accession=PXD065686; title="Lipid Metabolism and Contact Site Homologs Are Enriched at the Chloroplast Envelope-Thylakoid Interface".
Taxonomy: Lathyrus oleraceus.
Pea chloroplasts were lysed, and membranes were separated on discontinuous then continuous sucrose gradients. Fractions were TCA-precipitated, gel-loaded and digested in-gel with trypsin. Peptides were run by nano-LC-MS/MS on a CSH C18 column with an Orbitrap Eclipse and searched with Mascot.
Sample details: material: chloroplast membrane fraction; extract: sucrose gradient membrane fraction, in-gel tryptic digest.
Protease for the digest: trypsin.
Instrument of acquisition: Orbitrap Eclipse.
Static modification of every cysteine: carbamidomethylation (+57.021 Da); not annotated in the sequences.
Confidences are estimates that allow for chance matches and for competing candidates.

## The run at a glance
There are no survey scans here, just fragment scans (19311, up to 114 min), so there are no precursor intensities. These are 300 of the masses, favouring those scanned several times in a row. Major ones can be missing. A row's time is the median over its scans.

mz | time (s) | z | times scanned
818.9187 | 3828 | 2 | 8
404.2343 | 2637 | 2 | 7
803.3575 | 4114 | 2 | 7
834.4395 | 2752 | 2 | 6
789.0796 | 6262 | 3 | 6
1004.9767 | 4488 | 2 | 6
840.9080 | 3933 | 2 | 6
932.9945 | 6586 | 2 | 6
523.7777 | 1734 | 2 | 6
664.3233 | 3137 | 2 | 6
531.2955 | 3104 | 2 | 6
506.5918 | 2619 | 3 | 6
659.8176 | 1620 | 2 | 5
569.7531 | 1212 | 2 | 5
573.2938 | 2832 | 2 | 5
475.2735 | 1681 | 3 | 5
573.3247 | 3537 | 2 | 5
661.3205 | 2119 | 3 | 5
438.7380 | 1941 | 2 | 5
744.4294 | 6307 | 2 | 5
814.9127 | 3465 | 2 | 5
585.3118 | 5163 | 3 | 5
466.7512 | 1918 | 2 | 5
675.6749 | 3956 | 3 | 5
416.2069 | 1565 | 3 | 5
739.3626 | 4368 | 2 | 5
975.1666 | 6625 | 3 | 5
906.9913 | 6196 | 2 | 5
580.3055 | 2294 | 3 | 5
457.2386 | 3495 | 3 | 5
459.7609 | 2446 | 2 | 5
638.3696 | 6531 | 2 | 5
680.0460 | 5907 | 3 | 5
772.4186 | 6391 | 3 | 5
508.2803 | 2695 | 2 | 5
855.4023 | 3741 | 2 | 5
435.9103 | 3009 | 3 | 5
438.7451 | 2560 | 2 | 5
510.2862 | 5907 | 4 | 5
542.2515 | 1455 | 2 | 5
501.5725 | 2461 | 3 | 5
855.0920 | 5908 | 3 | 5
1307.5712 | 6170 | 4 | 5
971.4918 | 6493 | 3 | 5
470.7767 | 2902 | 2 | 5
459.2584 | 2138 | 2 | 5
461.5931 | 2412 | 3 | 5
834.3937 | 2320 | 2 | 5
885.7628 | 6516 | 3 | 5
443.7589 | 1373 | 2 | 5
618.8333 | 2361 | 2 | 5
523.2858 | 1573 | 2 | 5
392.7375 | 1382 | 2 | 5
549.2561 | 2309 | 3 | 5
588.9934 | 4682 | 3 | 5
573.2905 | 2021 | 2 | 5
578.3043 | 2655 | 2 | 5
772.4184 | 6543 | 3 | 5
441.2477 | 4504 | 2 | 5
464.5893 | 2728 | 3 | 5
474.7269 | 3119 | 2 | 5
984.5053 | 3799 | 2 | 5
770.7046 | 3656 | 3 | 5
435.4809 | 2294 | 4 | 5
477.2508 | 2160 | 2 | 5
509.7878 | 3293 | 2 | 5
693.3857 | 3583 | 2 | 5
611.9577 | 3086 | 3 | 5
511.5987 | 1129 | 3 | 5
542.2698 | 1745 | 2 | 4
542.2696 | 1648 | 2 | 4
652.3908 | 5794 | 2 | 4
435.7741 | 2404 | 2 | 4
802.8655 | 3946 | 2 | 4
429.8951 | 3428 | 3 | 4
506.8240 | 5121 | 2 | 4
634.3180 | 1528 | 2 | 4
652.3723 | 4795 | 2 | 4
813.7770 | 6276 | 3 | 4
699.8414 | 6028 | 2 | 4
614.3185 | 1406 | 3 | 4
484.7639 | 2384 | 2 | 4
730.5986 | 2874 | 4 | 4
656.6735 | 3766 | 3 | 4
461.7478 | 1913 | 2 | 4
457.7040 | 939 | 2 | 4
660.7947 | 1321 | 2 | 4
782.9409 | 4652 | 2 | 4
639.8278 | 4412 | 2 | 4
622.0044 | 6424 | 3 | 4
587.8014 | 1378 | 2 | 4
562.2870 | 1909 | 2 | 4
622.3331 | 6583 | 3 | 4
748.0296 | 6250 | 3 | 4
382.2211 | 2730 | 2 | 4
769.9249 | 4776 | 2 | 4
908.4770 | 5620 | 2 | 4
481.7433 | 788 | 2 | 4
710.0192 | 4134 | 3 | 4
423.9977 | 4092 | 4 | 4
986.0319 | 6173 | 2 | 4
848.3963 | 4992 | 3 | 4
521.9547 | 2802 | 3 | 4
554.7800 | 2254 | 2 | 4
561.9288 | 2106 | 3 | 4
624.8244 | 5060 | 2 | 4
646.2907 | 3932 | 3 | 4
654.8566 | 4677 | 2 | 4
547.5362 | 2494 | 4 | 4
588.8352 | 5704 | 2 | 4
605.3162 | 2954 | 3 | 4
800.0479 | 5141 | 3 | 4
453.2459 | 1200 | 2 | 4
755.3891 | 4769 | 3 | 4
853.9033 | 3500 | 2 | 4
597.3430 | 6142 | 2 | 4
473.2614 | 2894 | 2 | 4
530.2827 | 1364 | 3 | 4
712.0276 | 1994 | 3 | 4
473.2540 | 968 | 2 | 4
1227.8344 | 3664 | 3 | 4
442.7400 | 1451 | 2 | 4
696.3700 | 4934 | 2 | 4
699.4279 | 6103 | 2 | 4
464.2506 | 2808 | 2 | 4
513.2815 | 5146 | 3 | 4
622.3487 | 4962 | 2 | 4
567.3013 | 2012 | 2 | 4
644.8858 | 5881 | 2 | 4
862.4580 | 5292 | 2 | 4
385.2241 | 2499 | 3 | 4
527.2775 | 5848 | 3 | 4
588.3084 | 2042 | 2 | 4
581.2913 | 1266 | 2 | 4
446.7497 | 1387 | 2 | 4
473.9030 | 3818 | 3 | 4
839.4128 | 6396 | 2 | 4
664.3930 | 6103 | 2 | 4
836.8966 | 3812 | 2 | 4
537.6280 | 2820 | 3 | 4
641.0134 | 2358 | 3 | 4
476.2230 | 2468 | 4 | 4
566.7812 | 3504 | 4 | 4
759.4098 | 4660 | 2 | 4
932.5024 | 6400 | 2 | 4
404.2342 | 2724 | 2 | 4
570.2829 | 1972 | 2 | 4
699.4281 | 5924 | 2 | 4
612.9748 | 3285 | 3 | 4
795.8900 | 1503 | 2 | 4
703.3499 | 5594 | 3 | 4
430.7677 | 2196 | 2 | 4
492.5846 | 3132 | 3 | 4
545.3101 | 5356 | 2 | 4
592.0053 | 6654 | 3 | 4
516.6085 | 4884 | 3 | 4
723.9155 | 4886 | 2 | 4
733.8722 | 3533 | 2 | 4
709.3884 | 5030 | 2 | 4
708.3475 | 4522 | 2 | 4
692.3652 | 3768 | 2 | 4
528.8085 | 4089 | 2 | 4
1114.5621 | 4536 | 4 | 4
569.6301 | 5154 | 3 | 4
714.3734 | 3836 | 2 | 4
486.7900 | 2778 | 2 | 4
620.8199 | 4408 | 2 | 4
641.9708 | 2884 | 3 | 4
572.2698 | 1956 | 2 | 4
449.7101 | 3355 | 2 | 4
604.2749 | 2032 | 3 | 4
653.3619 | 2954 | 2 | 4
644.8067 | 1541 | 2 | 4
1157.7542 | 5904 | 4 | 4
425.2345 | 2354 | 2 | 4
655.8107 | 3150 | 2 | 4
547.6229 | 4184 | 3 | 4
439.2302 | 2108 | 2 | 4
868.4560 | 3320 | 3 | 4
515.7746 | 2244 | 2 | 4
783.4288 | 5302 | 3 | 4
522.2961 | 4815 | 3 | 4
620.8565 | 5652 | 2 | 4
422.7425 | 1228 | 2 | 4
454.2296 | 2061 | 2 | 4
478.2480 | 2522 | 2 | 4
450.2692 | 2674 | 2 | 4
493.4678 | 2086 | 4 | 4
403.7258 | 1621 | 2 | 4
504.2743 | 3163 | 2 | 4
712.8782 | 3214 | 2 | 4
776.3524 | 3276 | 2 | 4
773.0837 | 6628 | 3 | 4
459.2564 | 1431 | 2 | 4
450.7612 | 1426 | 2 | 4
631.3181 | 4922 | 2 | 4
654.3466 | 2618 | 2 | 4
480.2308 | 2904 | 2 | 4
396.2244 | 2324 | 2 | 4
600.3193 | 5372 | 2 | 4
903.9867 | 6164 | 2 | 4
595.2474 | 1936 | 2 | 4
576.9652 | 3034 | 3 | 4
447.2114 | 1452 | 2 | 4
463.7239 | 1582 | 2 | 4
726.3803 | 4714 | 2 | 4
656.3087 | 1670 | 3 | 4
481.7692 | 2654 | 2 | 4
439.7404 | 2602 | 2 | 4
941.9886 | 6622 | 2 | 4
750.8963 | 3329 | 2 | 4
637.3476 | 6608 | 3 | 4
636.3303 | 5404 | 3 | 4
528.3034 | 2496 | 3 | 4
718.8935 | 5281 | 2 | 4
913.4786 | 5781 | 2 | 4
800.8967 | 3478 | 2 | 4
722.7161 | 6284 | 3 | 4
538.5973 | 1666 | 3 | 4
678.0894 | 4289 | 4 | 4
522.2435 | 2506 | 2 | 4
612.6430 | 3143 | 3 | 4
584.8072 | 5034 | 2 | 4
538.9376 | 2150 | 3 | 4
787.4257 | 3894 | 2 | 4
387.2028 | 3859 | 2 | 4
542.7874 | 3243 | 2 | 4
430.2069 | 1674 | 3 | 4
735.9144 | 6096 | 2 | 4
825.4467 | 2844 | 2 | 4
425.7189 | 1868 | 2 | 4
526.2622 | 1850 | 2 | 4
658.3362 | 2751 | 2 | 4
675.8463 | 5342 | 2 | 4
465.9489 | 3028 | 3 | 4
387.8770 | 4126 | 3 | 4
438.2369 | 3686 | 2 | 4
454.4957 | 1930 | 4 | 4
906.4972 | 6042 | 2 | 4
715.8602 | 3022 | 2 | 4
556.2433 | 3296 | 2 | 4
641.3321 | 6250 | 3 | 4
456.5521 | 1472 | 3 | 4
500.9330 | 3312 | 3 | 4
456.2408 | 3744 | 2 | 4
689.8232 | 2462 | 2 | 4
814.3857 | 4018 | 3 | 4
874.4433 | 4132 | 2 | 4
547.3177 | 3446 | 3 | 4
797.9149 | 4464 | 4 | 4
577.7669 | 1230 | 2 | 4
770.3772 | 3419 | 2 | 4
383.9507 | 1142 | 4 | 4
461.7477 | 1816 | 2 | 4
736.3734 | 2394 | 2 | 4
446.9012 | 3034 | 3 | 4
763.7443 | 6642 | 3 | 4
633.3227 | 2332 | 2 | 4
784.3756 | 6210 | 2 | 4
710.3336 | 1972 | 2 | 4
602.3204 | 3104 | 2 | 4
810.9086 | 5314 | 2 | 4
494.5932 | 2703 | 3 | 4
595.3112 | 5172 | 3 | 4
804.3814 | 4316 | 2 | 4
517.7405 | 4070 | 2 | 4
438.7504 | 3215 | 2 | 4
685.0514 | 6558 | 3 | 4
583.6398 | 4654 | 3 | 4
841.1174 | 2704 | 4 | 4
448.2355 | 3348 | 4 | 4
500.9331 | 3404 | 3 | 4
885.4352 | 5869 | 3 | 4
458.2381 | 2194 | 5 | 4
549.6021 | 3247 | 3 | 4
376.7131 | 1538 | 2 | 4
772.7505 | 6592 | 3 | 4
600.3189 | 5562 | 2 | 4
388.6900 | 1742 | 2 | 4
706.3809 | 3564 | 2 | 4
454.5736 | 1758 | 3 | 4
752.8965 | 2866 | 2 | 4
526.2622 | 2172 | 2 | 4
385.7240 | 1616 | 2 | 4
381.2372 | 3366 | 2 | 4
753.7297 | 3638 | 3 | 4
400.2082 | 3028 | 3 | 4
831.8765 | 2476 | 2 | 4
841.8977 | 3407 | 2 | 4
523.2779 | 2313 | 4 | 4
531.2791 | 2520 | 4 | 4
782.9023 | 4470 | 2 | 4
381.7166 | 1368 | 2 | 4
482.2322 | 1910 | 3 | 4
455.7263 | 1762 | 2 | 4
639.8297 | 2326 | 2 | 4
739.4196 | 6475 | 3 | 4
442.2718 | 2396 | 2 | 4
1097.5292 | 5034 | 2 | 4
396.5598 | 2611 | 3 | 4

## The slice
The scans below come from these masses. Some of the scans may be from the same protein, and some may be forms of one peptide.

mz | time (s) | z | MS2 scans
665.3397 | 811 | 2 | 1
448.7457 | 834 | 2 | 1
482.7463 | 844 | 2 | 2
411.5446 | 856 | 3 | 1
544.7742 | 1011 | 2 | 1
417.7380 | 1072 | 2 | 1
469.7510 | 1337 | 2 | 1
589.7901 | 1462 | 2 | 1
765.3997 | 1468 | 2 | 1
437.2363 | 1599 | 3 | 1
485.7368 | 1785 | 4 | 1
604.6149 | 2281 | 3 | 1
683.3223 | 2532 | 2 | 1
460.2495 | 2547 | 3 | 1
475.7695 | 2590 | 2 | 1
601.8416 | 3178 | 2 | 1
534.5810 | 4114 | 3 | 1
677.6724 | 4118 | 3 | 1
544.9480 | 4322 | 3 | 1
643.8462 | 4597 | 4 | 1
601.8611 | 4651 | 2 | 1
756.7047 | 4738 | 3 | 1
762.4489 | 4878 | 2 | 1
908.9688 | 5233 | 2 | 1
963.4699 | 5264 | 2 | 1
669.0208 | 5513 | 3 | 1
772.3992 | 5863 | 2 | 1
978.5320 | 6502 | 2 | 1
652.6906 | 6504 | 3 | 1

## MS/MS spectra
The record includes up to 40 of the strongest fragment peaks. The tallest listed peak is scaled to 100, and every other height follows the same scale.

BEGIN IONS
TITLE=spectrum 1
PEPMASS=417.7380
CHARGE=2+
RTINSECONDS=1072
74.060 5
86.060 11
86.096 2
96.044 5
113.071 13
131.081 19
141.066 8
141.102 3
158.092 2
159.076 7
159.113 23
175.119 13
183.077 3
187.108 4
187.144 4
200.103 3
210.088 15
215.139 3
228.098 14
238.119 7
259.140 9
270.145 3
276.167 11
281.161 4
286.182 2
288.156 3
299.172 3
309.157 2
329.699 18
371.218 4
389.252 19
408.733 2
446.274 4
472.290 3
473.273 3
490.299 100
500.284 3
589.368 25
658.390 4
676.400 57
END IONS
Best hit: GTSVTLTR, 0.99
Source protein: Anion transporter 4 (KIW84_021909, A0A9D4YAD3)
Labelled peaks:
y4+	490.299
y6+	676.400
y5+	589.368
internal SV-CO	159.113
y3+	389.252
a2+	131.081
y6-H2O++	329.699
b3-H2O+	228.098
y1+	175.119
y2+	276.167
y2-NH3+	259.140
b2-H2O+	141.066
b2+	159.076
immonium T	74.060
y6-H2O+	658.390
internal SV	187.108
internal TL-CO	187.144
y4-NH3+	473.273
y4-H2O+	472.290
internal TL	215.139
internal TSV	288.156
internal TSV-H2O	270.145
y1-NH3+	158.092
parent-H2O++	408.733
immonium L/I	86.096
y5-H2O++	286.182

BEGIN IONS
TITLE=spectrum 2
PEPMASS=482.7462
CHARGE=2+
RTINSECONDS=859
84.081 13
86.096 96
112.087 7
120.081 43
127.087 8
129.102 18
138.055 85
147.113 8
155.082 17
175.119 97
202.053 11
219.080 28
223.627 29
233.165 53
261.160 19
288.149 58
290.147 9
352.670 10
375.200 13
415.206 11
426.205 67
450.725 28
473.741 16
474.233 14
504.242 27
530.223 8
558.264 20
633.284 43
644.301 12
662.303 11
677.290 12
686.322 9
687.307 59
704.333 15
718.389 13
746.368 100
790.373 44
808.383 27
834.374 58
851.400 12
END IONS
Best hit: IFEERDR, 0.99
Source protein: Ftsh-like protease (ftsh11, Q6A167)
Labelled peaks:
y1+	175.119
immonium L/I	86.096
y6++	426.205
y5-NH3+	687.307
y4++	288.149
y6-NH3+	834.374
a2+	233.165
b6+	790.373
immonium F	120.081
y4-NH3+	558.264
b2+	261.160
parent-H2O++	473.741
y5+	704.333
parent-NH3++	474.233
y6+	851.400
y5++	352.670
y5-H2O+	686.322
y2+	290.147
internal EERD	530.223
immonium R-NH3	112.087

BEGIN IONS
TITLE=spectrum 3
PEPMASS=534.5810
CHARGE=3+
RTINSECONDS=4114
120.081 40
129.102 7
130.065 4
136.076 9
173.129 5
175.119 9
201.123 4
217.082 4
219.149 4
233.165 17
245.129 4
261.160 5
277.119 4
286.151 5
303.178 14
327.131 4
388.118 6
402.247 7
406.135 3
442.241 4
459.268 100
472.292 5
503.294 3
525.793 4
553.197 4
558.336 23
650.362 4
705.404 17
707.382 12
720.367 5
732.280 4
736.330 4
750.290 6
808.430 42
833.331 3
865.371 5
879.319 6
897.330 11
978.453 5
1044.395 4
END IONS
Best hit: AGSEFEEM(ox)FVGVGAR, 0.99
Source protein: Ftsh-like protease (ftsh11, Q6A167)
Labelled peaks:
y5+	459.268
immonium F	120.081
y6+	558.336
y7+	705.404
y3+	303.178
b8+	897.330
y1+	175.119
y4+	402.247
b8-H2O+	879.319
b7+	750.290
y3-NH3+	286.151
b4-H2O+	327.131
b9+	1044.395
internal FEEM(ox)	553.197
b7-H2O+	732.280
y5-NH3+	442.241
internal EF	277.119
internal SE	217.082
b8-CH4SO+	833.331
Likely co-fragmented peptide: FLTGFNTLR (2+), giving b2+ 261.160, y4+ 503.294, y5+ 650.362, y6+ 707.382, y7+ 808.430

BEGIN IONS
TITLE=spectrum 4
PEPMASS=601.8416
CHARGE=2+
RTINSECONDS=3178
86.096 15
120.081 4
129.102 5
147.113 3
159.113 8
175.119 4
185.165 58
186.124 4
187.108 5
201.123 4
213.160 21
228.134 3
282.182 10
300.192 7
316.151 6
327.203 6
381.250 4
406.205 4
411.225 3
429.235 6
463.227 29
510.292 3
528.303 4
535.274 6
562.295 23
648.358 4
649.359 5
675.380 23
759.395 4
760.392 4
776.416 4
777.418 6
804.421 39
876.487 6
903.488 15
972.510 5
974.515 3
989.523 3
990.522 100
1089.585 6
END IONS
Best hit: IVSVELVGSGSR, 0.99
Source protein: Heat shock 70 kDa protein 16 (KIW84_054973, A0A9D4WX15)
Labelled peaks:
y10+	990.522
a2+	185.165
y8+	804.421
y5+	463.227
y6+	562.295
y7+	675.380
b2+	213.160
immonium L/I	86.096
y9+	903.488
b3-H2O+	282.182
internal VS-CO	159.113
b3+	300.192
y11+	1089.585
internal SVEL	429.235
internal SVE	316.151
internal VS	187.108
y10-H2O+	972.510
b5+	528.303
y4+	406.205
b4-H2O+	381.250
y1+	175.119
b5-H2O+	510.292

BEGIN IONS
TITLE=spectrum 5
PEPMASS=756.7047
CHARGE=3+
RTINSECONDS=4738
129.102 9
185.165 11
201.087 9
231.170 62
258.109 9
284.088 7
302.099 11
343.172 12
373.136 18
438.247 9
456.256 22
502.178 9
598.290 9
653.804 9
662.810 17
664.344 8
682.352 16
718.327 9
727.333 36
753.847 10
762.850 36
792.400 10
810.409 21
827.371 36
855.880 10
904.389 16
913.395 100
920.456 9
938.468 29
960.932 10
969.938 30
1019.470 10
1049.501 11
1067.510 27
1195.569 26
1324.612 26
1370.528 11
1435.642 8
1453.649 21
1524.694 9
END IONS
Best hit: EGRLPEQQEQEEAEGDLVLV, 0.99
Source protein: Ftsh-like protease (ftsh11, Q6A167)
Labelled peaks:
b16++	913.395
y2+	231.170
b13++	762.850
b12++	727.333
b14++	827.371
b17++	969.938
b8+	938.468
b9+	1067.510
b11+	1324.612
b10+	1195.569
b4+	456.256
b12+	1453.649
b7+	810.409
internal AEGD	373.136
b11++	662.810
b6+	682.352
b16-H2O++	904.389
b3+	343.172
b9-H2O+	1049.501
internal EGD	302.099
b17-H2O++	960.932
b7-H2O+	792.400
b13-H2O++	753.847
b18++	1019.470
b15++	855.880
b4-H2O+	438.247
b12-H2O++	718.327
b13+	1524.694
b8-H2O+	920.456
b10++	598.290
b11-H2O++	653.804
internal EQ	258.109
internal EA	201.087
b12-H2O+	1435.642
b6-H2O+	664.344
internal EGD-H2O	284.088

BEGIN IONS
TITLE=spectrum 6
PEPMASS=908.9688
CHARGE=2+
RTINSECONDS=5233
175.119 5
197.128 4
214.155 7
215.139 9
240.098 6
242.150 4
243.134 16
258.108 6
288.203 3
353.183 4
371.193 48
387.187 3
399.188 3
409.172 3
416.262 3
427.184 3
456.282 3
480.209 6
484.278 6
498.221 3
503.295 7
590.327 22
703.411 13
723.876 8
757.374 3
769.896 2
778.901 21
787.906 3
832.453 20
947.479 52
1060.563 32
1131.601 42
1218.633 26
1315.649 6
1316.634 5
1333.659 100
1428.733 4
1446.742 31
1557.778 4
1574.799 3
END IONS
Best hit: no peptide assigned

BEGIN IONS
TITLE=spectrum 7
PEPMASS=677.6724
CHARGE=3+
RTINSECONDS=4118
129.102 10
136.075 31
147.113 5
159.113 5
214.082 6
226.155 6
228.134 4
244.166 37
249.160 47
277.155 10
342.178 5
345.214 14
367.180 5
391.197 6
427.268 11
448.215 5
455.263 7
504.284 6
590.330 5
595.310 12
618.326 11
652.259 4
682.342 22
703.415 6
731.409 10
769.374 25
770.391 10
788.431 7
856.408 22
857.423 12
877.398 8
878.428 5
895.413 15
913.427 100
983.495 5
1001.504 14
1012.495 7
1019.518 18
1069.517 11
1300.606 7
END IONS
Best hit: YIGGLGGIGSSGVGSSSSYTPK, 0.99
Source protein: Ftsh-like protease (ftsh11, Q6A167)
Labelled peaks:
y9+	913.427
a2+	249.160
y2+	244.166
immonium Y	136.075
y7+	769.374
y8+	856.408
y6+	682.342
b12+	1019.518
y9-H2O+	895.413
y3+	345.214
b12-H2O+	1001.504
y5+	595.310
b7+	618.326
y11+	1069.517
y1-H2O+	129.102
b8+	731.409
b2+	277.155
b9+	788.431
y10+	1012.495
y14+	1300.606
a8+	703.415
b4+	391.197
y2-H2O+	226.155
b5+	504.284
y1+	147.113
a7+	590.330
y9-H2O++	448.215
internal IGG	228.134

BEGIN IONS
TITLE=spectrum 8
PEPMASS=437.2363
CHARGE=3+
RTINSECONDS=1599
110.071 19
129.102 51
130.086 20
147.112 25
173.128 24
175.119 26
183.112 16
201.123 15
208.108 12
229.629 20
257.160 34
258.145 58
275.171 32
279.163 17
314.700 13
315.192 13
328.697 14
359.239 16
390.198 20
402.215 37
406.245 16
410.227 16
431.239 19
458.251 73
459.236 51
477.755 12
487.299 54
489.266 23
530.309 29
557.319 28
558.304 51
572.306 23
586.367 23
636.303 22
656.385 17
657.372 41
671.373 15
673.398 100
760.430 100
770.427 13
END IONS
Best hit: QPLHVVM(ox)VDQK, 0.99
Source protein: Ftsh-like protease (ftsh11, Q6A167)
Labelled peaks:
b4-H2O+	458.251
y2-NH3+	258.145
y1-H2O+	129.102
b4-NH3+	459.236
b5-NH3+	558.304
b6-NH3+	657.372
b7-H2O++	402.215
y2-H2O+	257.160
y2+	275.171
b5-H2O+	557.319
y1+	147.112
y4+	489.266
y5-CH4SO+	572.306
y5+	636.303
y1-NH3+	130.086
b4-H2O++	229.629
y3+	390.198
immonium H	110.071
b5-H2O++	279.163
b6-H2O+	656.385
y6-CH4SO+	671.373
b6-H2O++	328.697
b2-H2O+	208.108

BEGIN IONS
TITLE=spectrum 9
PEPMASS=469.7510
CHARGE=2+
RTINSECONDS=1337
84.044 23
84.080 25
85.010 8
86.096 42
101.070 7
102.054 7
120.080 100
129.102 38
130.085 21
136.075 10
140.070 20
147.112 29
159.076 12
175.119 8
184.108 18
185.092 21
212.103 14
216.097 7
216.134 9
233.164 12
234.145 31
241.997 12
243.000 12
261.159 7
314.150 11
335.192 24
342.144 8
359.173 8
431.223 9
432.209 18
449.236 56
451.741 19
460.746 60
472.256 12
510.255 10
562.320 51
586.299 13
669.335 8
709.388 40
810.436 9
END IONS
Best hit: QTFLNTSK, 0.99
Source protein: Ras- protein RABH1b (KIW84_042379, A0A9D5ATB4)
Labelled peaks:
immonium F	120.080
parent-H2O++	460.746
y4+	449.236
y5+	562.320
immonium L/I	86.096
y6+	709.388
y1-H2O+	129.102
y2+	234.145
y1+	147.112
immonium K-NH3	84.080
y3+	335.192
immonium Q-NH3	84.044
y1-NH3+	130.085
y4-NH3+	432.209
b2-H2O+	212.103
b5-H2O+	586.299
b4-H2O+	472.256
internal FL-CO	233.164
y4-H2O+	431.223
y7+	810.436
y2-H2O+	216.134
b3-H2O+	359.173
internal FL	261.159
internal NT	216.097
a1+	101.070

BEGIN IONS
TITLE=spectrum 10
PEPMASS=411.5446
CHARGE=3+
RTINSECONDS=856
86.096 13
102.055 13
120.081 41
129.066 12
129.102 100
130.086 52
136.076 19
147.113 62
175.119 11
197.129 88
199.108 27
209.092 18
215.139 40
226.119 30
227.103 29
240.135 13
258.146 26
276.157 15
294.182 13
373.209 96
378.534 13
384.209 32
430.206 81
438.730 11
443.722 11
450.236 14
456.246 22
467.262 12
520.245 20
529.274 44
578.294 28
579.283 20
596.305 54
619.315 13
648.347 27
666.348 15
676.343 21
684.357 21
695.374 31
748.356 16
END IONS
Best hit: ELNKEVM(ox)PEK, 0.99
Source protein: Ftsh-like protease (ftsh11, Q6A167)
Labelled peaks:
y1-H2O+	129.102
y3+	373.209
y1+	147.113
b5-H2O+	596.305
y1-NH3+	130.086
a2+	215.139
b6-H2O+	695.374
y2-H2O+	258.146
y4-CH4SO+	456.246
y6-CH4SO+	684.357
y4+	520.245
y6+	748.356
y2+	276.157
y5+	619.315
a1+	102.055
immonium L/I	86.096
b4-H2O+	467.262
y7++	438.730

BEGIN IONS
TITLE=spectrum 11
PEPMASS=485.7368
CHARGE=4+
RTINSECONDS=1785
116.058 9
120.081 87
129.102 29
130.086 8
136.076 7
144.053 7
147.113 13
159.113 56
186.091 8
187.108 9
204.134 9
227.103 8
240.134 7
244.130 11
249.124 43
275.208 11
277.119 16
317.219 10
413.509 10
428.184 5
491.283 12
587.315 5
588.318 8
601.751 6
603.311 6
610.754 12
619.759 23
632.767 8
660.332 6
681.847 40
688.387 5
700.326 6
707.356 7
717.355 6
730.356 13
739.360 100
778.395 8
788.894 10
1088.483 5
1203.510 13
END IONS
Best hit: FESVDGERLEASESEKK, 0.99
Source protein: Ftsh-like protease (ftsh11, Q6A167)
Labelled peaks:
y13++	739.360
immonium F	120.081
internal SV-CO	159.113
a2+	249.124
y12++	681.847
y1-H2O+	129.102
b2+	277.119
y13-H2O++	730.356
y1+	147.113
y4+	491.283
y2+	275.208
y14++	788.894
internal SV	187.108
y7+	778.395
y1-NH3+	130.086
y6+	707.356

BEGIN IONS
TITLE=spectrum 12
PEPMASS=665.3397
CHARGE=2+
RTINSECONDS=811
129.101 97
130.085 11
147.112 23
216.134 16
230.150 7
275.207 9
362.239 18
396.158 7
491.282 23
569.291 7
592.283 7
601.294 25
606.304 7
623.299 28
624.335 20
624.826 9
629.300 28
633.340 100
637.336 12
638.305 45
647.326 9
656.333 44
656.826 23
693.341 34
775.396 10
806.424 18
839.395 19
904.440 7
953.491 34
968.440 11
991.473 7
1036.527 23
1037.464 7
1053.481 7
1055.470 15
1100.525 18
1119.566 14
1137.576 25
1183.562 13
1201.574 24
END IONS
Best hit: KTM(ox)FISDESKK, 0.99
Source protein: Ftsh-like protease (ftsh11, Q6A167)
Labelled peaks:
parent-CH4SO++	633.340
y1-H2O+	129.101
parent-H2O++	656.333
y8+	953.491
y6+	693.341
y10-CH4SO+	1137.576
y10++	601.294
y10+	1201.574
y1+	147.112
parent-NH3++	656.826
y4+	491.282
y9-CH4SO+	1036.527
b7+	839.395
y9+	1100.525
y3+	362.239
y7+	806.424
internal SK	216.134
b9+	1055.470
b10-CH4SO+	1119.566
b10+	1183.562
b5+	637.336
y1-NH3+	130.085
b8+	968.440
b7-CH4SO+	775.396
y2+	275.207
b10++	592.283
internal TM(ox)F	396.158
b9-H2O+	1037.464
b2+	230.150
b9-CH4SO+	991.473
b8-CH4SO+	904.440
y10-CH4SO++	569.291
y5+	606.304

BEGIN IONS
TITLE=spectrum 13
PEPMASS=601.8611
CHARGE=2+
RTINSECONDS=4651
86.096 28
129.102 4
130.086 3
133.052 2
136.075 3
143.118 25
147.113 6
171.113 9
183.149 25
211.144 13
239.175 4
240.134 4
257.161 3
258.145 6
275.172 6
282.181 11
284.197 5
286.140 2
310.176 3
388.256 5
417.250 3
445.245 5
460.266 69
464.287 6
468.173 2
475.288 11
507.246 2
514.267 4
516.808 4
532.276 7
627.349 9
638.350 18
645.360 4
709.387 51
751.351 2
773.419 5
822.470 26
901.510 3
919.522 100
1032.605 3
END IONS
Best hit: GIIPLAYSIQK, 0.99
Source protein: 40S ribosomal protein S6 (KIW84_070690, A0A9D4ZS65)
Labelled peaks:
y8+	919.522
y8++	460.266
y6+	709.387
immonium L/I	86.096
y7+	822.470
internal IP-CO	183.149
a2+	143.118
y5+	638.350
internal IP	211.144
y4+	475.288
internal PLA	282.181
b2+	171.113
internal PLAYS	532.276
y2+	275.172
y1+	147.113
y2-NH3+	258.145
b3+	284.197
internal PLAY	445.245
y3+	388.256
y1-H2O+	129.102
internal PLAYSI	645.360
y9++	516.808
y9+	1032.605
y1-NH3+	130.086
y2-H2O+	257.161
y8-H2O+	901.510
immonium Y	136.075

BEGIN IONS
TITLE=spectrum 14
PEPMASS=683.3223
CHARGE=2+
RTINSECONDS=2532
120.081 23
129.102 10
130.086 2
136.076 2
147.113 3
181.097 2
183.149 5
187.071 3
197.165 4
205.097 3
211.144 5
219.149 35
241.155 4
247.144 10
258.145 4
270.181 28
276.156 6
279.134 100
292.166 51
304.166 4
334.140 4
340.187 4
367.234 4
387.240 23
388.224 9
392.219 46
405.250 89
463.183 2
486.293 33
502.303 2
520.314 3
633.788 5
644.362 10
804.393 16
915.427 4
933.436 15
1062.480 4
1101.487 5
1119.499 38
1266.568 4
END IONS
Best hit: VFGEECGTPIEK, 0.99
Source protein: Phosphotransferase (KIW84_011206, A0A9D4YPW2)
Labelled peaks:
y10+	1119.499
a2+	219.149
y4+	486.293
immonium F	120.081
y7+	804.393
y8+	933.436
y1-H2O+	129.102
b2+	247.144
y6+	644.362
y2+	276.156
y11++	633.788
y10-H2O+	1101.487
y9+	1062.480
y8-H2O+	915.427
b3+	304.166
internal FGE	334.140
y2-H2O+	258.145
y11+	1266.568
internal PIE	340.187
y1+	147.113
y1-NH3+	130.086
internal FGEE	463.183

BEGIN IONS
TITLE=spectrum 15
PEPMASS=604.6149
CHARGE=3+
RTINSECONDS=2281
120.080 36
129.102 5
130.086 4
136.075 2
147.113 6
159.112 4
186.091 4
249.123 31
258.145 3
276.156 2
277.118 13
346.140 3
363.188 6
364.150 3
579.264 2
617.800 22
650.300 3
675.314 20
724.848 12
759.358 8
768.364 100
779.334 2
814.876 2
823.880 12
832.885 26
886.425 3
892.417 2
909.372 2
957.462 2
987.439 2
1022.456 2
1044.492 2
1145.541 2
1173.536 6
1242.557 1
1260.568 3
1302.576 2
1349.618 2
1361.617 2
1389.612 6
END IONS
Compared with scan 11, this peptide measures about 128.10 Da lighter. The peaks in common include that scan's b2+ and y1+. Shifted by that mass, divided by the ion's charge: scan 11's y4+ to 363.188 (y3+ here), y6+ to 579.264 (y5+ here), y7+ to 650.300 (y6+ here), y12++ to 617.800 (y11++ here), y13++ to 675.314 (y12++ here).
Best hit: FESVDGERLEASESEK, 0.99
Source protein: Ftsh-like protease (ftsh11, Q6A167)
Labelled peaks:
y14++	768.364
immonium F	120.080
a2+	249.123
y15++	832.885
y11++	617.800
y12++	675.314
b2+	277.118
y13++	724.848
y15-H2O++	823.880
y14-H2O++	759.358
y3+	363.188
y1+	147.113
y1-H2O+	129.102
y1-NH3+	130.086
y6+	650.300
b3+	364.150
b3-H2O+	346.140
y2-H2O+	258.145
y2+	276.156
y5+	579.264
y12+	1349.618

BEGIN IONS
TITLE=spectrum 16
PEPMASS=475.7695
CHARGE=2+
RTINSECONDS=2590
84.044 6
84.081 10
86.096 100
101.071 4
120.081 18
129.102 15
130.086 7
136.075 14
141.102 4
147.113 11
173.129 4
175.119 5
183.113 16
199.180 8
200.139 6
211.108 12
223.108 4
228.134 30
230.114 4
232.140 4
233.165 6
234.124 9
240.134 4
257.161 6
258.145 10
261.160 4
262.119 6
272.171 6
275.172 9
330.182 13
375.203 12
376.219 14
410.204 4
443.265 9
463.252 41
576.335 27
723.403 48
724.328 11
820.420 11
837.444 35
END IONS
Best hit: INFLSTQK, 0.99
Source protein: NADH dehydrogenase [ubiquinone] iron-sulfur protein 4, mitochondrial (KIW84_042509, A0A9D4XCQ2)
Labelled peaks:
immonium L/I	86.096
y6+	723.403
y4+	463.252
y7+	837.444
b2+	228.134
y5+	576.335
immonium F	120.081
y1-H2O+	129.102
y3+	376.219
b2-NH3+	211.108
b3+	375.203
y7-NH3+	820.420
y1+	147.113
immonium K-NH3	84.081
y2-NH3+	258.145
internal NF-CO	234.124
y2+	275.172
y1-NH3+	130.086
y2-H2O+	257.161
immonium Q-NH3	84.044
a2+	200.139
internal FL-CO	233.165
internal NF	262.119
internal TQ	230.114
internal FL	261.160
immonium Q	101.071

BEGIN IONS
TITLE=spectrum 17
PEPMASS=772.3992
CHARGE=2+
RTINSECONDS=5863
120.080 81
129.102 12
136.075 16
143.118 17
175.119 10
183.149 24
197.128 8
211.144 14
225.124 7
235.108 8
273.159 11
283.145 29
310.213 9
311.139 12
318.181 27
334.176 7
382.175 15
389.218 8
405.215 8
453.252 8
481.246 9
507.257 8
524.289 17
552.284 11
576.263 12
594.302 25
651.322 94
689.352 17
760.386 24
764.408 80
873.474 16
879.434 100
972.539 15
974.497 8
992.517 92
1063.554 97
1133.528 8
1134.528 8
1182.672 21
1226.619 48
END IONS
Best hit: GLFYALDLGGTNFR, 0.99
Source protein: Phosphotransferase (KIW84_011206, A0A9D4YPW2)
Labelled peaks:
y8+	879.434
y10+	1063.554
y6+	651.322
y9+	992.517
immonium F	120.080
y7+	764.408
y11+	1226.619
internal FY-CO	283.145
b3+	318.181
y5+	594.302
a5+	524.289
a2+	143.118
immonium Y	136.075
internal FYA	382.175
internal FY	311.139
b5+	552.284
y1+	175.119
b4+	481.246
a4+	453.252
internal YA	235.108

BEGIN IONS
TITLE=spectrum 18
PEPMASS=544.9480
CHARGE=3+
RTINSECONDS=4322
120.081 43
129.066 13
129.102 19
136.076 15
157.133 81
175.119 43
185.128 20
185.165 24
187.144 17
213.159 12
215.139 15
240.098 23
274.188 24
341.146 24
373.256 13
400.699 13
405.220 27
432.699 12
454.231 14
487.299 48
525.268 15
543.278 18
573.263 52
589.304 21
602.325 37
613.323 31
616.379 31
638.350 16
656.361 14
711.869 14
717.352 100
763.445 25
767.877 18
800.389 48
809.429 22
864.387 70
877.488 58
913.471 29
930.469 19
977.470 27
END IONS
Best hit: ALEQTLLM(ox)DDNVVR, 0.99
Source protein: 40S ribosomal protein S6 (KIW84_070690, A0A9D4ZS65)
Labelled peaks:
y6+	717.352
a2+	157.133
y7+	864.387
y4+	487.299
y7-CH4SO+	800.389
y1+	175.119
y5+	602.325
y8-CH4SO+	913.471
y8+	977.470
y2+	274.188
b2+	185.128
b5+	543.278
internal TL-CO	187.144
b6-H2O+	638.350
b5-H2O+	525.268
internal TL	215.139
b6+	656.361
y7-CH4SO++	400.699
y3+	373.256
y7++	432.699

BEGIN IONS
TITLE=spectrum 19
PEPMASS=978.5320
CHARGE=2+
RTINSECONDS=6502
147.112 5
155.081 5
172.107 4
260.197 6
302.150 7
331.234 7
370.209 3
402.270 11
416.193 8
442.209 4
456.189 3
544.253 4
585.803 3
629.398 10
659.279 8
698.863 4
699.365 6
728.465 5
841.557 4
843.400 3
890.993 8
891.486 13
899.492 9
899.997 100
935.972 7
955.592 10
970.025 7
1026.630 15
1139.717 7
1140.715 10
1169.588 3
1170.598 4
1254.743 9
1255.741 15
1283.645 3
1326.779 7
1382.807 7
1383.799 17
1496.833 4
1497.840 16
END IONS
Best hit: GTPGFNGADLANLVNIAAIK, 0.99
Source protein: Ftsh-like protease (ftsh11, Q6A167)
Labelled peaks:
y10+	1026.630
y4+	402.270
y9+	955.592
y6+	629.398
y12+	1254.743
y18++	899.492
y18-NH3++	890.993
internal PGFN	416.193
y3+	331.234
y11+	1139.717
internal PGF	302.150
parent-NH3++	970.025
y14+	1382.807
y2+	260.197
y1+	147.112
y7+	728.465
y15+	1496.833
y8+	841.557
b5-H2O+	442.209
internal PGFNGA	544.253
internal NIAA	370.209

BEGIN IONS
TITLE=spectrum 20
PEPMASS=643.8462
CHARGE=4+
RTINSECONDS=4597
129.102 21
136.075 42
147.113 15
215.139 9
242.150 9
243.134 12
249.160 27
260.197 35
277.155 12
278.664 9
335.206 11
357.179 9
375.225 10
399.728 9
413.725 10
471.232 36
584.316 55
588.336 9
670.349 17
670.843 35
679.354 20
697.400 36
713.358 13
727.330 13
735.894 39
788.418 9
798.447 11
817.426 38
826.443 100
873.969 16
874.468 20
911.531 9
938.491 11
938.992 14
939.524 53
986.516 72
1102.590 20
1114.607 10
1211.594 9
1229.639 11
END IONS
Best hit: GRQEILELYLQDKPTAENVDIK, 0.99
Source protein: Ftsh-like protease (ftsh11, Q6A167)
Labelled peaks:
b7+	826.443
y9+	986.516
b5+	584.316
b8+	939.524
immonium Y	136.075
y13++	735.894
y14++	817.426
b6+	697.400
b4+	471.232
y2+	260.197
y12-NH3++	670.843
internal LY-CO	249.160
y1-H2O+	129.102
y15++ 13C	874.468
y12++	679.354
b9+	1102.590
y12-H2O++	670.349
y15++	873.969
y1+	147.113
y16++ 13C	938.992
internal LY	277.155
internal EI	243.134
y16++	938.491
y11+	1229.639
a7+	798.447
b7++	413.725
y10+	1114.607
y3+	375.225
y5+	588.336
internal LQD	357.179
y7+	788.418
internal LQ	242.150
a8+	911.531
internal EI-CO	215.139

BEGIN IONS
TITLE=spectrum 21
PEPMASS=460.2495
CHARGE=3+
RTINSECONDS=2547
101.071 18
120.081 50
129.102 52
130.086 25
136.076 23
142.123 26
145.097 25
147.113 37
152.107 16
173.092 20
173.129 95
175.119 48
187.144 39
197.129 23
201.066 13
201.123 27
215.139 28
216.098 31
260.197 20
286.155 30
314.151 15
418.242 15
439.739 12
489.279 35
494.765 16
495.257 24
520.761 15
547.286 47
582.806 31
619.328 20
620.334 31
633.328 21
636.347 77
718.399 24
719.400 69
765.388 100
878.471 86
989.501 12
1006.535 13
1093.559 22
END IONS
Best hit: LTASQLEFAKDR, 0.99
Source protein: Ftsh-like protease (ftsh11, Q6A167)
Labelled peaks:
y6+	765.388
y7+	878.471
y5+	636.347
immonium F	120.081
y1+	175.119
y9++	547.286
a2+	187.144
y4+	489.279
y10++	582.806
internal SQ	216.098
b2+	215.139
internal TA-CO	145.097
y8-NH3++	495.257
b2-H2O+	197.129
y9+	1093.559
y11++	633.328
internal TA	173.092
immonium Q	101.071
y8-H2O++	494.765
y3+	418.242
y8+	1006.535
y8-NH3+	989.501
y7++	439.739

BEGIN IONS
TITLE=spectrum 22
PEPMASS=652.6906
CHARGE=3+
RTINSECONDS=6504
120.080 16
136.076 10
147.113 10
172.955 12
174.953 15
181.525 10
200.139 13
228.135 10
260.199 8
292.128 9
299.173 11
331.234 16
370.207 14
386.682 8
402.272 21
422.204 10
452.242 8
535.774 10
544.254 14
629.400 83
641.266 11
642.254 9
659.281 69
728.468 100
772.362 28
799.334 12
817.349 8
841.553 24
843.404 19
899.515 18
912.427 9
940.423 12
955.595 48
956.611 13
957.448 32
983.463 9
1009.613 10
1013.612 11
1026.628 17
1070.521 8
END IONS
Same neutral mass as scan 19, in a different charge state and at about the same time. The peaks in common include scan 19's y2+, y3+, y4+, y6+, y7+, y8+, y9+ and y10+.
Best hit: GTPGFNGADLANLVNIAAIK, 0.99
Source protein: Ftsh-like protease (ftsh11, Q6A167)
Labelled peaks:
y7+	728.468
y6+	629.400
y9+	955.595
y8+	841.553
y4+	402.272
y10+	1026.628
y3+	331.234
immonium F	120.080
internal NIAA	370.207
internal PGFNGA	544.254
b9-H2O+	799.334
internal LAN	299.173
a3+	228.135
y10-NH3+	1009.613
y1+	147.113
b10-H2O+	912.427
b11-H2O+	983.463
b9+	817.349
y2+	260.199

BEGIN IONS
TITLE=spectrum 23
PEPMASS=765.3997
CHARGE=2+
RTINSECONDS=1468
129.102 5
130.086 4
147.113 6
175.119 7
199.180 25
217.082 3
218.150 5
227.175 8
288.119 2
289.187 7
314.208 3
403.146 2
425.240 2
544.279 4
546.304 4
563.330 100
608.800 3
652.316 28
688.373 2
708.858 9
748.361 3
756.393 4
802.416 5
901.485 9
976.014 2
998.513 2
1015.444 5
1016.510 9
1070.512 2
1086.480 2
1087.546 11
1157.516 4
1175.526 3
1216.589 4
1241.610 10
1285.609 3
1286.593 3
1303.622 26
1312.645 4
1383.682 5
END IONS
Best hit: LISEADVNRQDAAK, 0.99
Source protein: Ftsh-like protease (ftsh11, Q6A167)
Labelled peaks:
y12++	652.316
y12+	1303.622
a2+	199.180
y10+	1087.546
b11+	1241.610
y13++	708.858
y8+	901.485
y9+	1016.510
b2+	227.175
y3+	289.187
y1+	147.113
b13+	1383.682
y7+	802.416
y2+	218.150
y1-H2O+	129.102
y11+	1216.589
b12+	1312.645
parent-H2O++	756.393
y1-NH3+	130.086
y10++	544.279
b3+	314.208
internal SE	217.082
y11++	608.800
y12-H2O+	1285.609
y12-NH3+	1286.593
internal SEAD	403.146
internal SEA	288.119
y6+	688.373
b4-H2O+	425.240

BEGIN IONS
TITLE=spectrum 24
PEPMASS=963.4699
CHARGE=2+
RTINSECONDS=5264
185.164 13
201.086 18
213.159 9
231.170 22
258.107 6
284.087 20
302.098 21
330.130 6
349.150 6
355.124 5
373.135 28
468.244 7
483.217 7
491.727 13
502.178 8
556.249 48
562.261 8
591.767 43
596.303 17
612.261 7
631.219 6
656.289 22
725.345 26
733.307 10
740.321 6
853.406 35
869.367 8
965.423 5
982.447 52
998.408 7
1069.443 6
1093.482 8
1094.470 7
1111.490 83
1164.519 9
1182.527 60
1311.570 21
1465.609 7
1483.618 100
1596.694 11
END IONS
Compared with scan 5, the neutral mass is about 342.17 Da lighter. Shared peaks include that scan's y2+. Moved by the same mass: that scan's b7+ to 468.244 (b4+ here), b8+ to 596.303 (b5+ here), b9+ to 725.345 (b6+ here), b10+ to 853.406 (b7+ here), b11+ to 982.447 (b8+ here).
Best hit: LPEQQEQEEAEGDLVLV, 0.90 or PLEQQEQEEAEGDLVLV, 0.05
The order of two neighbouring residues is in doubt.
Source protein: Ftsh-like protease (ftsh11, Q6A167)
Labelled peaks (best match):
b13+	1483.618
b9+	1111.490
b10+	1182.527
b8+	982.447
b7+	853.406
internal AEGD	373.135
b6+	725.345
y2+	231.170
internal EGD	302.098
b11+	1311.570
internal EGD-H2O	284.087
internal EA	201.086
b5+	596.303
b14+	1596.694
b10-H2O+	1164.519
y2-H2O+	213.159
b9-H2O+	1093.482
internal PEQQE	612.261
b9-NH3+	1094.470
internal PEQQ	483.217
b13-H2O+	1465.609
b4+	468.244
internal PEQQEQ	740.321
internal EQ	258.107
internal EEA	330.130
b8-NH3+	965.423

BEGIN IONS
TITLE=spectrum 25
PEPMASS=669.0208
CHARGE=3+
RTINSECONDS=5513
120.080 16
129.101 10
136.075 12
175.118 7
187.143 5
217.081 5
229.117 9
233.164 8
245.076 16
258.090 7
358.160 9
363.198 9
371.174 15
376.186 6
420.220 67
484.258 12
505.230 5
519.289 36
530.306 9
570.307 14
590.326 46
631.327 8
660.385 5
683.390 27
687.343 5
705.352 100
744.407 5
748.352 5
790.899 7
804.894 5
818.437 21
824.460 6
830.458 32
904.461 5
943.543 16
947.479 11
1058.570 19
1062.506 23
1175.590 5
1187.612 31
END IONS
Best hit: KAPCIIFIDEIDAVGSTR, 0.99
Source protein: Ftsh-like protease (ftsh11, Q6A167)
Labelled peaks:
y7+	705.352
y4+	420.220
y6+	590.326
y5+	519.289
b7+	830.458
b10+	1187.612
b6+	683.390
y10+	1062.506
y8+	818.437
b9+	1058.570
internal DE	245.076
immonium F	120.080
b8+	943.543
internal PCI	371.174
b5+	570.307
internal PCII	484.258
y9+	947.479
b4++	229.117
y3+	363.198
internal IDE	358.160
internal PCIIF	631.327
y1+	175.118
internal PC	258.090
internal FID	376.186
y11+	1175.590
y7-H2O+	687.343
internal PCIIFI	744.407
internal FIDE	505.230
internal DE-CO	217.081

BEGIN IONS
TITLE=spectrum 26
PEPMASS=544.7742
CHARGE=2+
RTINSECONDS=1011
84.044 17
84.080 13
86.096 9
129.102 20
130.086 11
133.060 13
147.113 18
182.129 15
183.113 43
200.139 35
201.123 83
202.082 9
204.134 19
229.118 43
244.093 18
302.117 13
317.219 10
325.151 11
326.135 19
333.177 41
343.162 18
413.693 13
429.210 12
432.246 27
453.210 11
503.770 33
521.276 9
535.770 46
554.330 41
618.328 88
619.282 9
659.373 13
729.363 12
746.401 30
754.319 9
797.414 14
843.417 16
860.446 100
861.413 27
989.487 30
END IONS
Best hit: QVDQPGM(ox)IGK, 0.99
Source protein: D-3-phosphoglycerate dehydrogenase (KIW84_065891, A0A9D4WGM7)
Labelled peaks:
y6+	618.328
parent-H2O++	535.770
y6-CH4SO+	554.330
a2+	200.139
y8+	861.413
y1-H2O+	129.102
b3-NH3+	326.135
y2+	204.134
y1+	147.113
b3+	343.162
immonium Q-NH3	84.044
y8-CH4SO+	797.414
internal PGM(ox)	302.117
immonium K-NH3	84.080
y7-NH3+	729.363
b3-H2O+	325.151
y1-NH3+	130.086
b4-H2O+	453.210
y3+	317.219
immonium L/I	86.096
b7-H2O+	754.319
y5+	521.276
Likely co-fragmented peptide: VENSNLVGEK (2+), giving b2+ 229.118, y3+ 333.177, y4+ 432.246, y6+ 659.373, y7+ 746.401, y8+ 860.446, y9+ 989.487

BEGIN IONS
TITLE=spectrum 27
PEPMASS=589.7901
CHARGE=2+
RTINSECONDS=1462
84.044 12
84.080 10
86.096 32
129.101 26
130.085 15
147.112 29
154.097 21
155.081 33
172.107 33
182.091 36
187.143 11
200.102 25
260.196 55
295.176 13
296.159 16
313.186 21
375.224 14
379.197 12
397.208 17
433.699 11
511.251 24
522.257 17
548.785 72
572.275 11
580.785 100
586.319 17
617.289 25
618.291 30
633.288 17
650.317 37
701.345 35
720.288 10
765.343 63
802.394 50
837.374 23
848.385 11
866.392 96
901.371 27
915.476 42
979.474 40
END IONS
Best hit: QALTDQM(ox)DLK, 0.99
Source protein: ADP-ribosylation factor-like protein 8A (KIW84_025025, A0A9D4YH57)
Labelled peaks:
parent-H2O++	580.785
y7+	866.392
y6+	765.343
y2+	260.196
y7-CH4SO+	802.394
y8-CH4SO+	915.476
y8+	979.474
y5+	650.317
b2-H2O+	182.091
y6-CH4SO+	701.345
a2+	172.107
immonium L/I	86.096
y1+	147.112
b8-H2O+	901.371
y1-H2O+	129.101
b2+	200.102
b5-H2O+	511.251
b3+	313.186
y4+	522.257
y5-CH4SO+	586.319
y5-NH3+	633.288
b4-NH3+	397.208
b3-NH3+	296.159
y1-NH3+	130.085
y3+	375.224
b3-H2O+	295.176
immonium Q-NH3	84.044
y7++	433.699
y7-H2O+	848.385
immonium K-NH3	84.080

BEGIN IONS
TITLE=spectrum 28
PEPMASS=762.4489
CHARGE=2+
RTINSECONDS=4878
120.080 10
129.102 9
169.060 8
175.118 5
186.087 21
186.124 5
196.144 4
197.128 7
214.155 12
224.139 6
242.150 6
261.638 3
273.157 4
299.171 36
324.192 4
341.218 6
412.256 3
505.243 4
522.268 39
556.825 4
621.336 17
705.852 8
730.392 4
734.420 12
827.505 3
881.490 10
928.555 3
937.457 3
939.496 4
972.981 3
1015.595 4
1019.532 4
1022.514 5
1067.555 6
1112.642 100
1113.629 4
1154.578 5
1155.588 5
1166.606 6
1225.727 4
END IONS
Best hit: GQLIPSTAVLQLQR, 0.99
Source protein: Heat shock 70 kDa protein 16 (KIW84_054973, A0A9D4WX15)
Labelled peaks:
y10+	1112.642
b3+	299.171
b2+	186.087
b2-NH3+	169.060
y1+	175.118
y10++	556.825
y9+	1015.595
y11+	1225.727
b4+	412.256
y8+	928.555
y7+	827.505
Likely co-fragmented peptide: QLVASGKPDSFSGEFLVPSYR (3+), giving b2+ 242.150, b3+ 341.218, y4+ 522.268, y5+ 621.336, y6+ 734.420, y7+ 881.490, y9+ 1067.555, y10+ 1154.578

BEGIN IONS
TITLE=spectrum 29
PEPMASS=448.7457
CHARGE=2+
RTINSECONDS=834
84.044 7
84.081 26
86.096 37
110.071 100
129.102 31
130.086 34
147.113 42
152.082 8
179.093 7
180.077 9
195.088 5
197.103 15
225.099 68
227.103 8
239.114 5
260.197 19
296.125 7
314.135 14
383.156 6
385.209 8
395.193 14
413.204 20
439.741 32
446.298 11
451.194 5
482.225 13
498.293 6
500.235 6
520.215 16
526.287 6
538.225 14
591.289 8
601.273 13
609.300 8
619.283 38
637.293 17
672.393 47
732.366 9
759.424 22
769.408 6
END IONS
Best hit: HSPESVIK, 0.99
Source protein: Ftsh-like protease (ftsh11, Q6A167)
Labelled peaks:
immonium H	110.071
b2+	225.099
y6+	672.393
y1+	147.113
b6-H2O+	619.283
immonium L/I	86.096
y1-NH3+	130.086
parent-H2O++	439.741
y1-H2O+	129.102
immonium K-NH3	84.081
y7+	759.424
internal PESV	413.204
y2+	260.197
b6+	637.293
b5-H2O+	520.215
a2+	197.103
b5+	538.225
internal SPE	314.135
y4+	446.298
b7-H2O+	732.366
internal PE	227.103
a6+	609.300
immonium E-H2O	84.044
internal SPE-H2O	296.125
internal PESVI	526.287
b4+	451.194

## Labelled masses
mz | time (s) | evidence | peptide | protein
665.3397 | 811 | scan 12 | KTM(ox)FISDESKK | ftsh11
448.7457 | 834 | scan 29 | HSPESVIK | ftsh11
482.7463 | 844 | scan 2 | IFEERDR | ftsh11
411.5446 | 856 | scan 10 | ELNKEVM(ox)PEK | ftsh11
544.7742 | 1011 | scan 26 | QVDQPGM(ox)IGK | D-3-phosphoglycerate dehydrogenase (A0A9D4WGM7)
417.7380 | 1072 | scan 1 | GTSVTLTR | Anion transporter 4 (A0A9D4YAD3)
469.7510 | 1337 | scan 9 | QTFLNTSK | Ras- protein RABH1b (A0A9D5ATB4)
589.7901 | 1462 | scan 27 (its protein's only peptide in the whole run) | QALTDQM(ox)DLK | ADP-ribosylation factor-like protein 8A (A0A9D4YH57) (rests on one peptide)
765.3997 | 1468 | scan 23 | LISEADVNRQDAAK | ftsh11
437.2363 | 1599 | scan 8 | QPLHVVM(ox)VDQK | ftsh11
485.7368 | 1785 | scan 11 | FESVDGERLEASESEKK | ftsh11
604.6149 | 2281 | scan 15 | FESVDGERLEASESEK | ftsh11
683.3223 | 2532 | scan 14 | VFGEECGTPIEK | Phosphotransferase (A0A9D4YPW2)
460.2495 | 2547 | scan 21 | LTASQLEFAKDR | ftsh11
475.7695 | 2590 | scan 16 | INFLSTQK | NADH dehydrogenase [ubiquinone] iron-sulfur protein 4, mitochondrial (A0A9D4XCQ2)
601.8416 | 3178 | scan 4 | IVSVELVGSGSR | Heat shock 70 kDa protein 16 (A0A9D4WX15)
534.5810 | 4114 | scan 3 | AGSEFEEM(ox)FVGVGAR | ftsh11
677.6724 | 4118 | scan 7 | YIGGLGGIGSSGVGSSSSYTPK | ftsh11
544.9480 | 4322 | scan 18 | ALEQTLLM(ox)DDNVVR | 40S ribosomal protein S6 (A0A9D4ZS65)
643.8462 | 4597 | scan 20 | GRQEILELYLQDKPTAENVDIK | ftsh11
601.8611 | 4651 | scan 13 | GIIPLAYSIQK | 40S ribosomal protein S6 (A0A9D4ZS65)
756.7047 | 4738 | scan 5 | EGRLPEQQEQEEAEGDLVLV | ftsh11
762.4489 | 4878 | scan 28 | GQLIPSTAVLQLQR | Heat shock 70 kDa protein 16 (A0A9D4WX15)
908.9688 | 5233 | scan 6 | unknown | -
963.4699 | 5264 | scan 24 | LPEQQEQEEAEGDLVLV | ftsh11
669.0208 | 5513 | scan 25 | KAPCIIFIDEIDAVGSTR | ftsh11
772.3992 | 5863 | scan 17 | GLFYALDLGGTNFR | Phosphotransferase (A0A9D4YPW2)
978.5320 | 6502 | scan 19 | GTPGFNGADLANLVNIAAIK | ftsh11
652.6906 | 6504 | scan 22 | GTPGFNGADLANLVNIAAIK | ftsh11

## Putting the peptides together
- Scans 2, 3, 5, 7, 8, 10, 11, 12, 15, 19, 20, 21, 22, 23, 24, 25 and 29: 16 peptides of Ftsh-like protease (ftsh11, Q6A167). These scans cover residues 97-113, 157-170, 181-195, 258-268, 303-334, 405-419, 431-448, 510-531, 536-555, 564-575, 583-593 and 767-786 of its 786 residues.
- Scans 4 and 28: 2 peptides of Heat shock 70 kDa protein 16 (KIW84_054973, A0A9D4WX15). These scans cover residues 332-343 and 420-433 of its 770 residues.
- Scans 13 and 18: 2 peptides of 40S ribosomal protein S6 (KIW84_070690, A0A9D4ZS65). These scans cover residues 174-184 and 213-226 of its 237 residues.
- Scans 14 and 17: 2 peptides of Phosphotransferase (KIW84_011206, A0A9D4YPW2). These scans cover residues 41-52 and 93-106 of its 496 residues.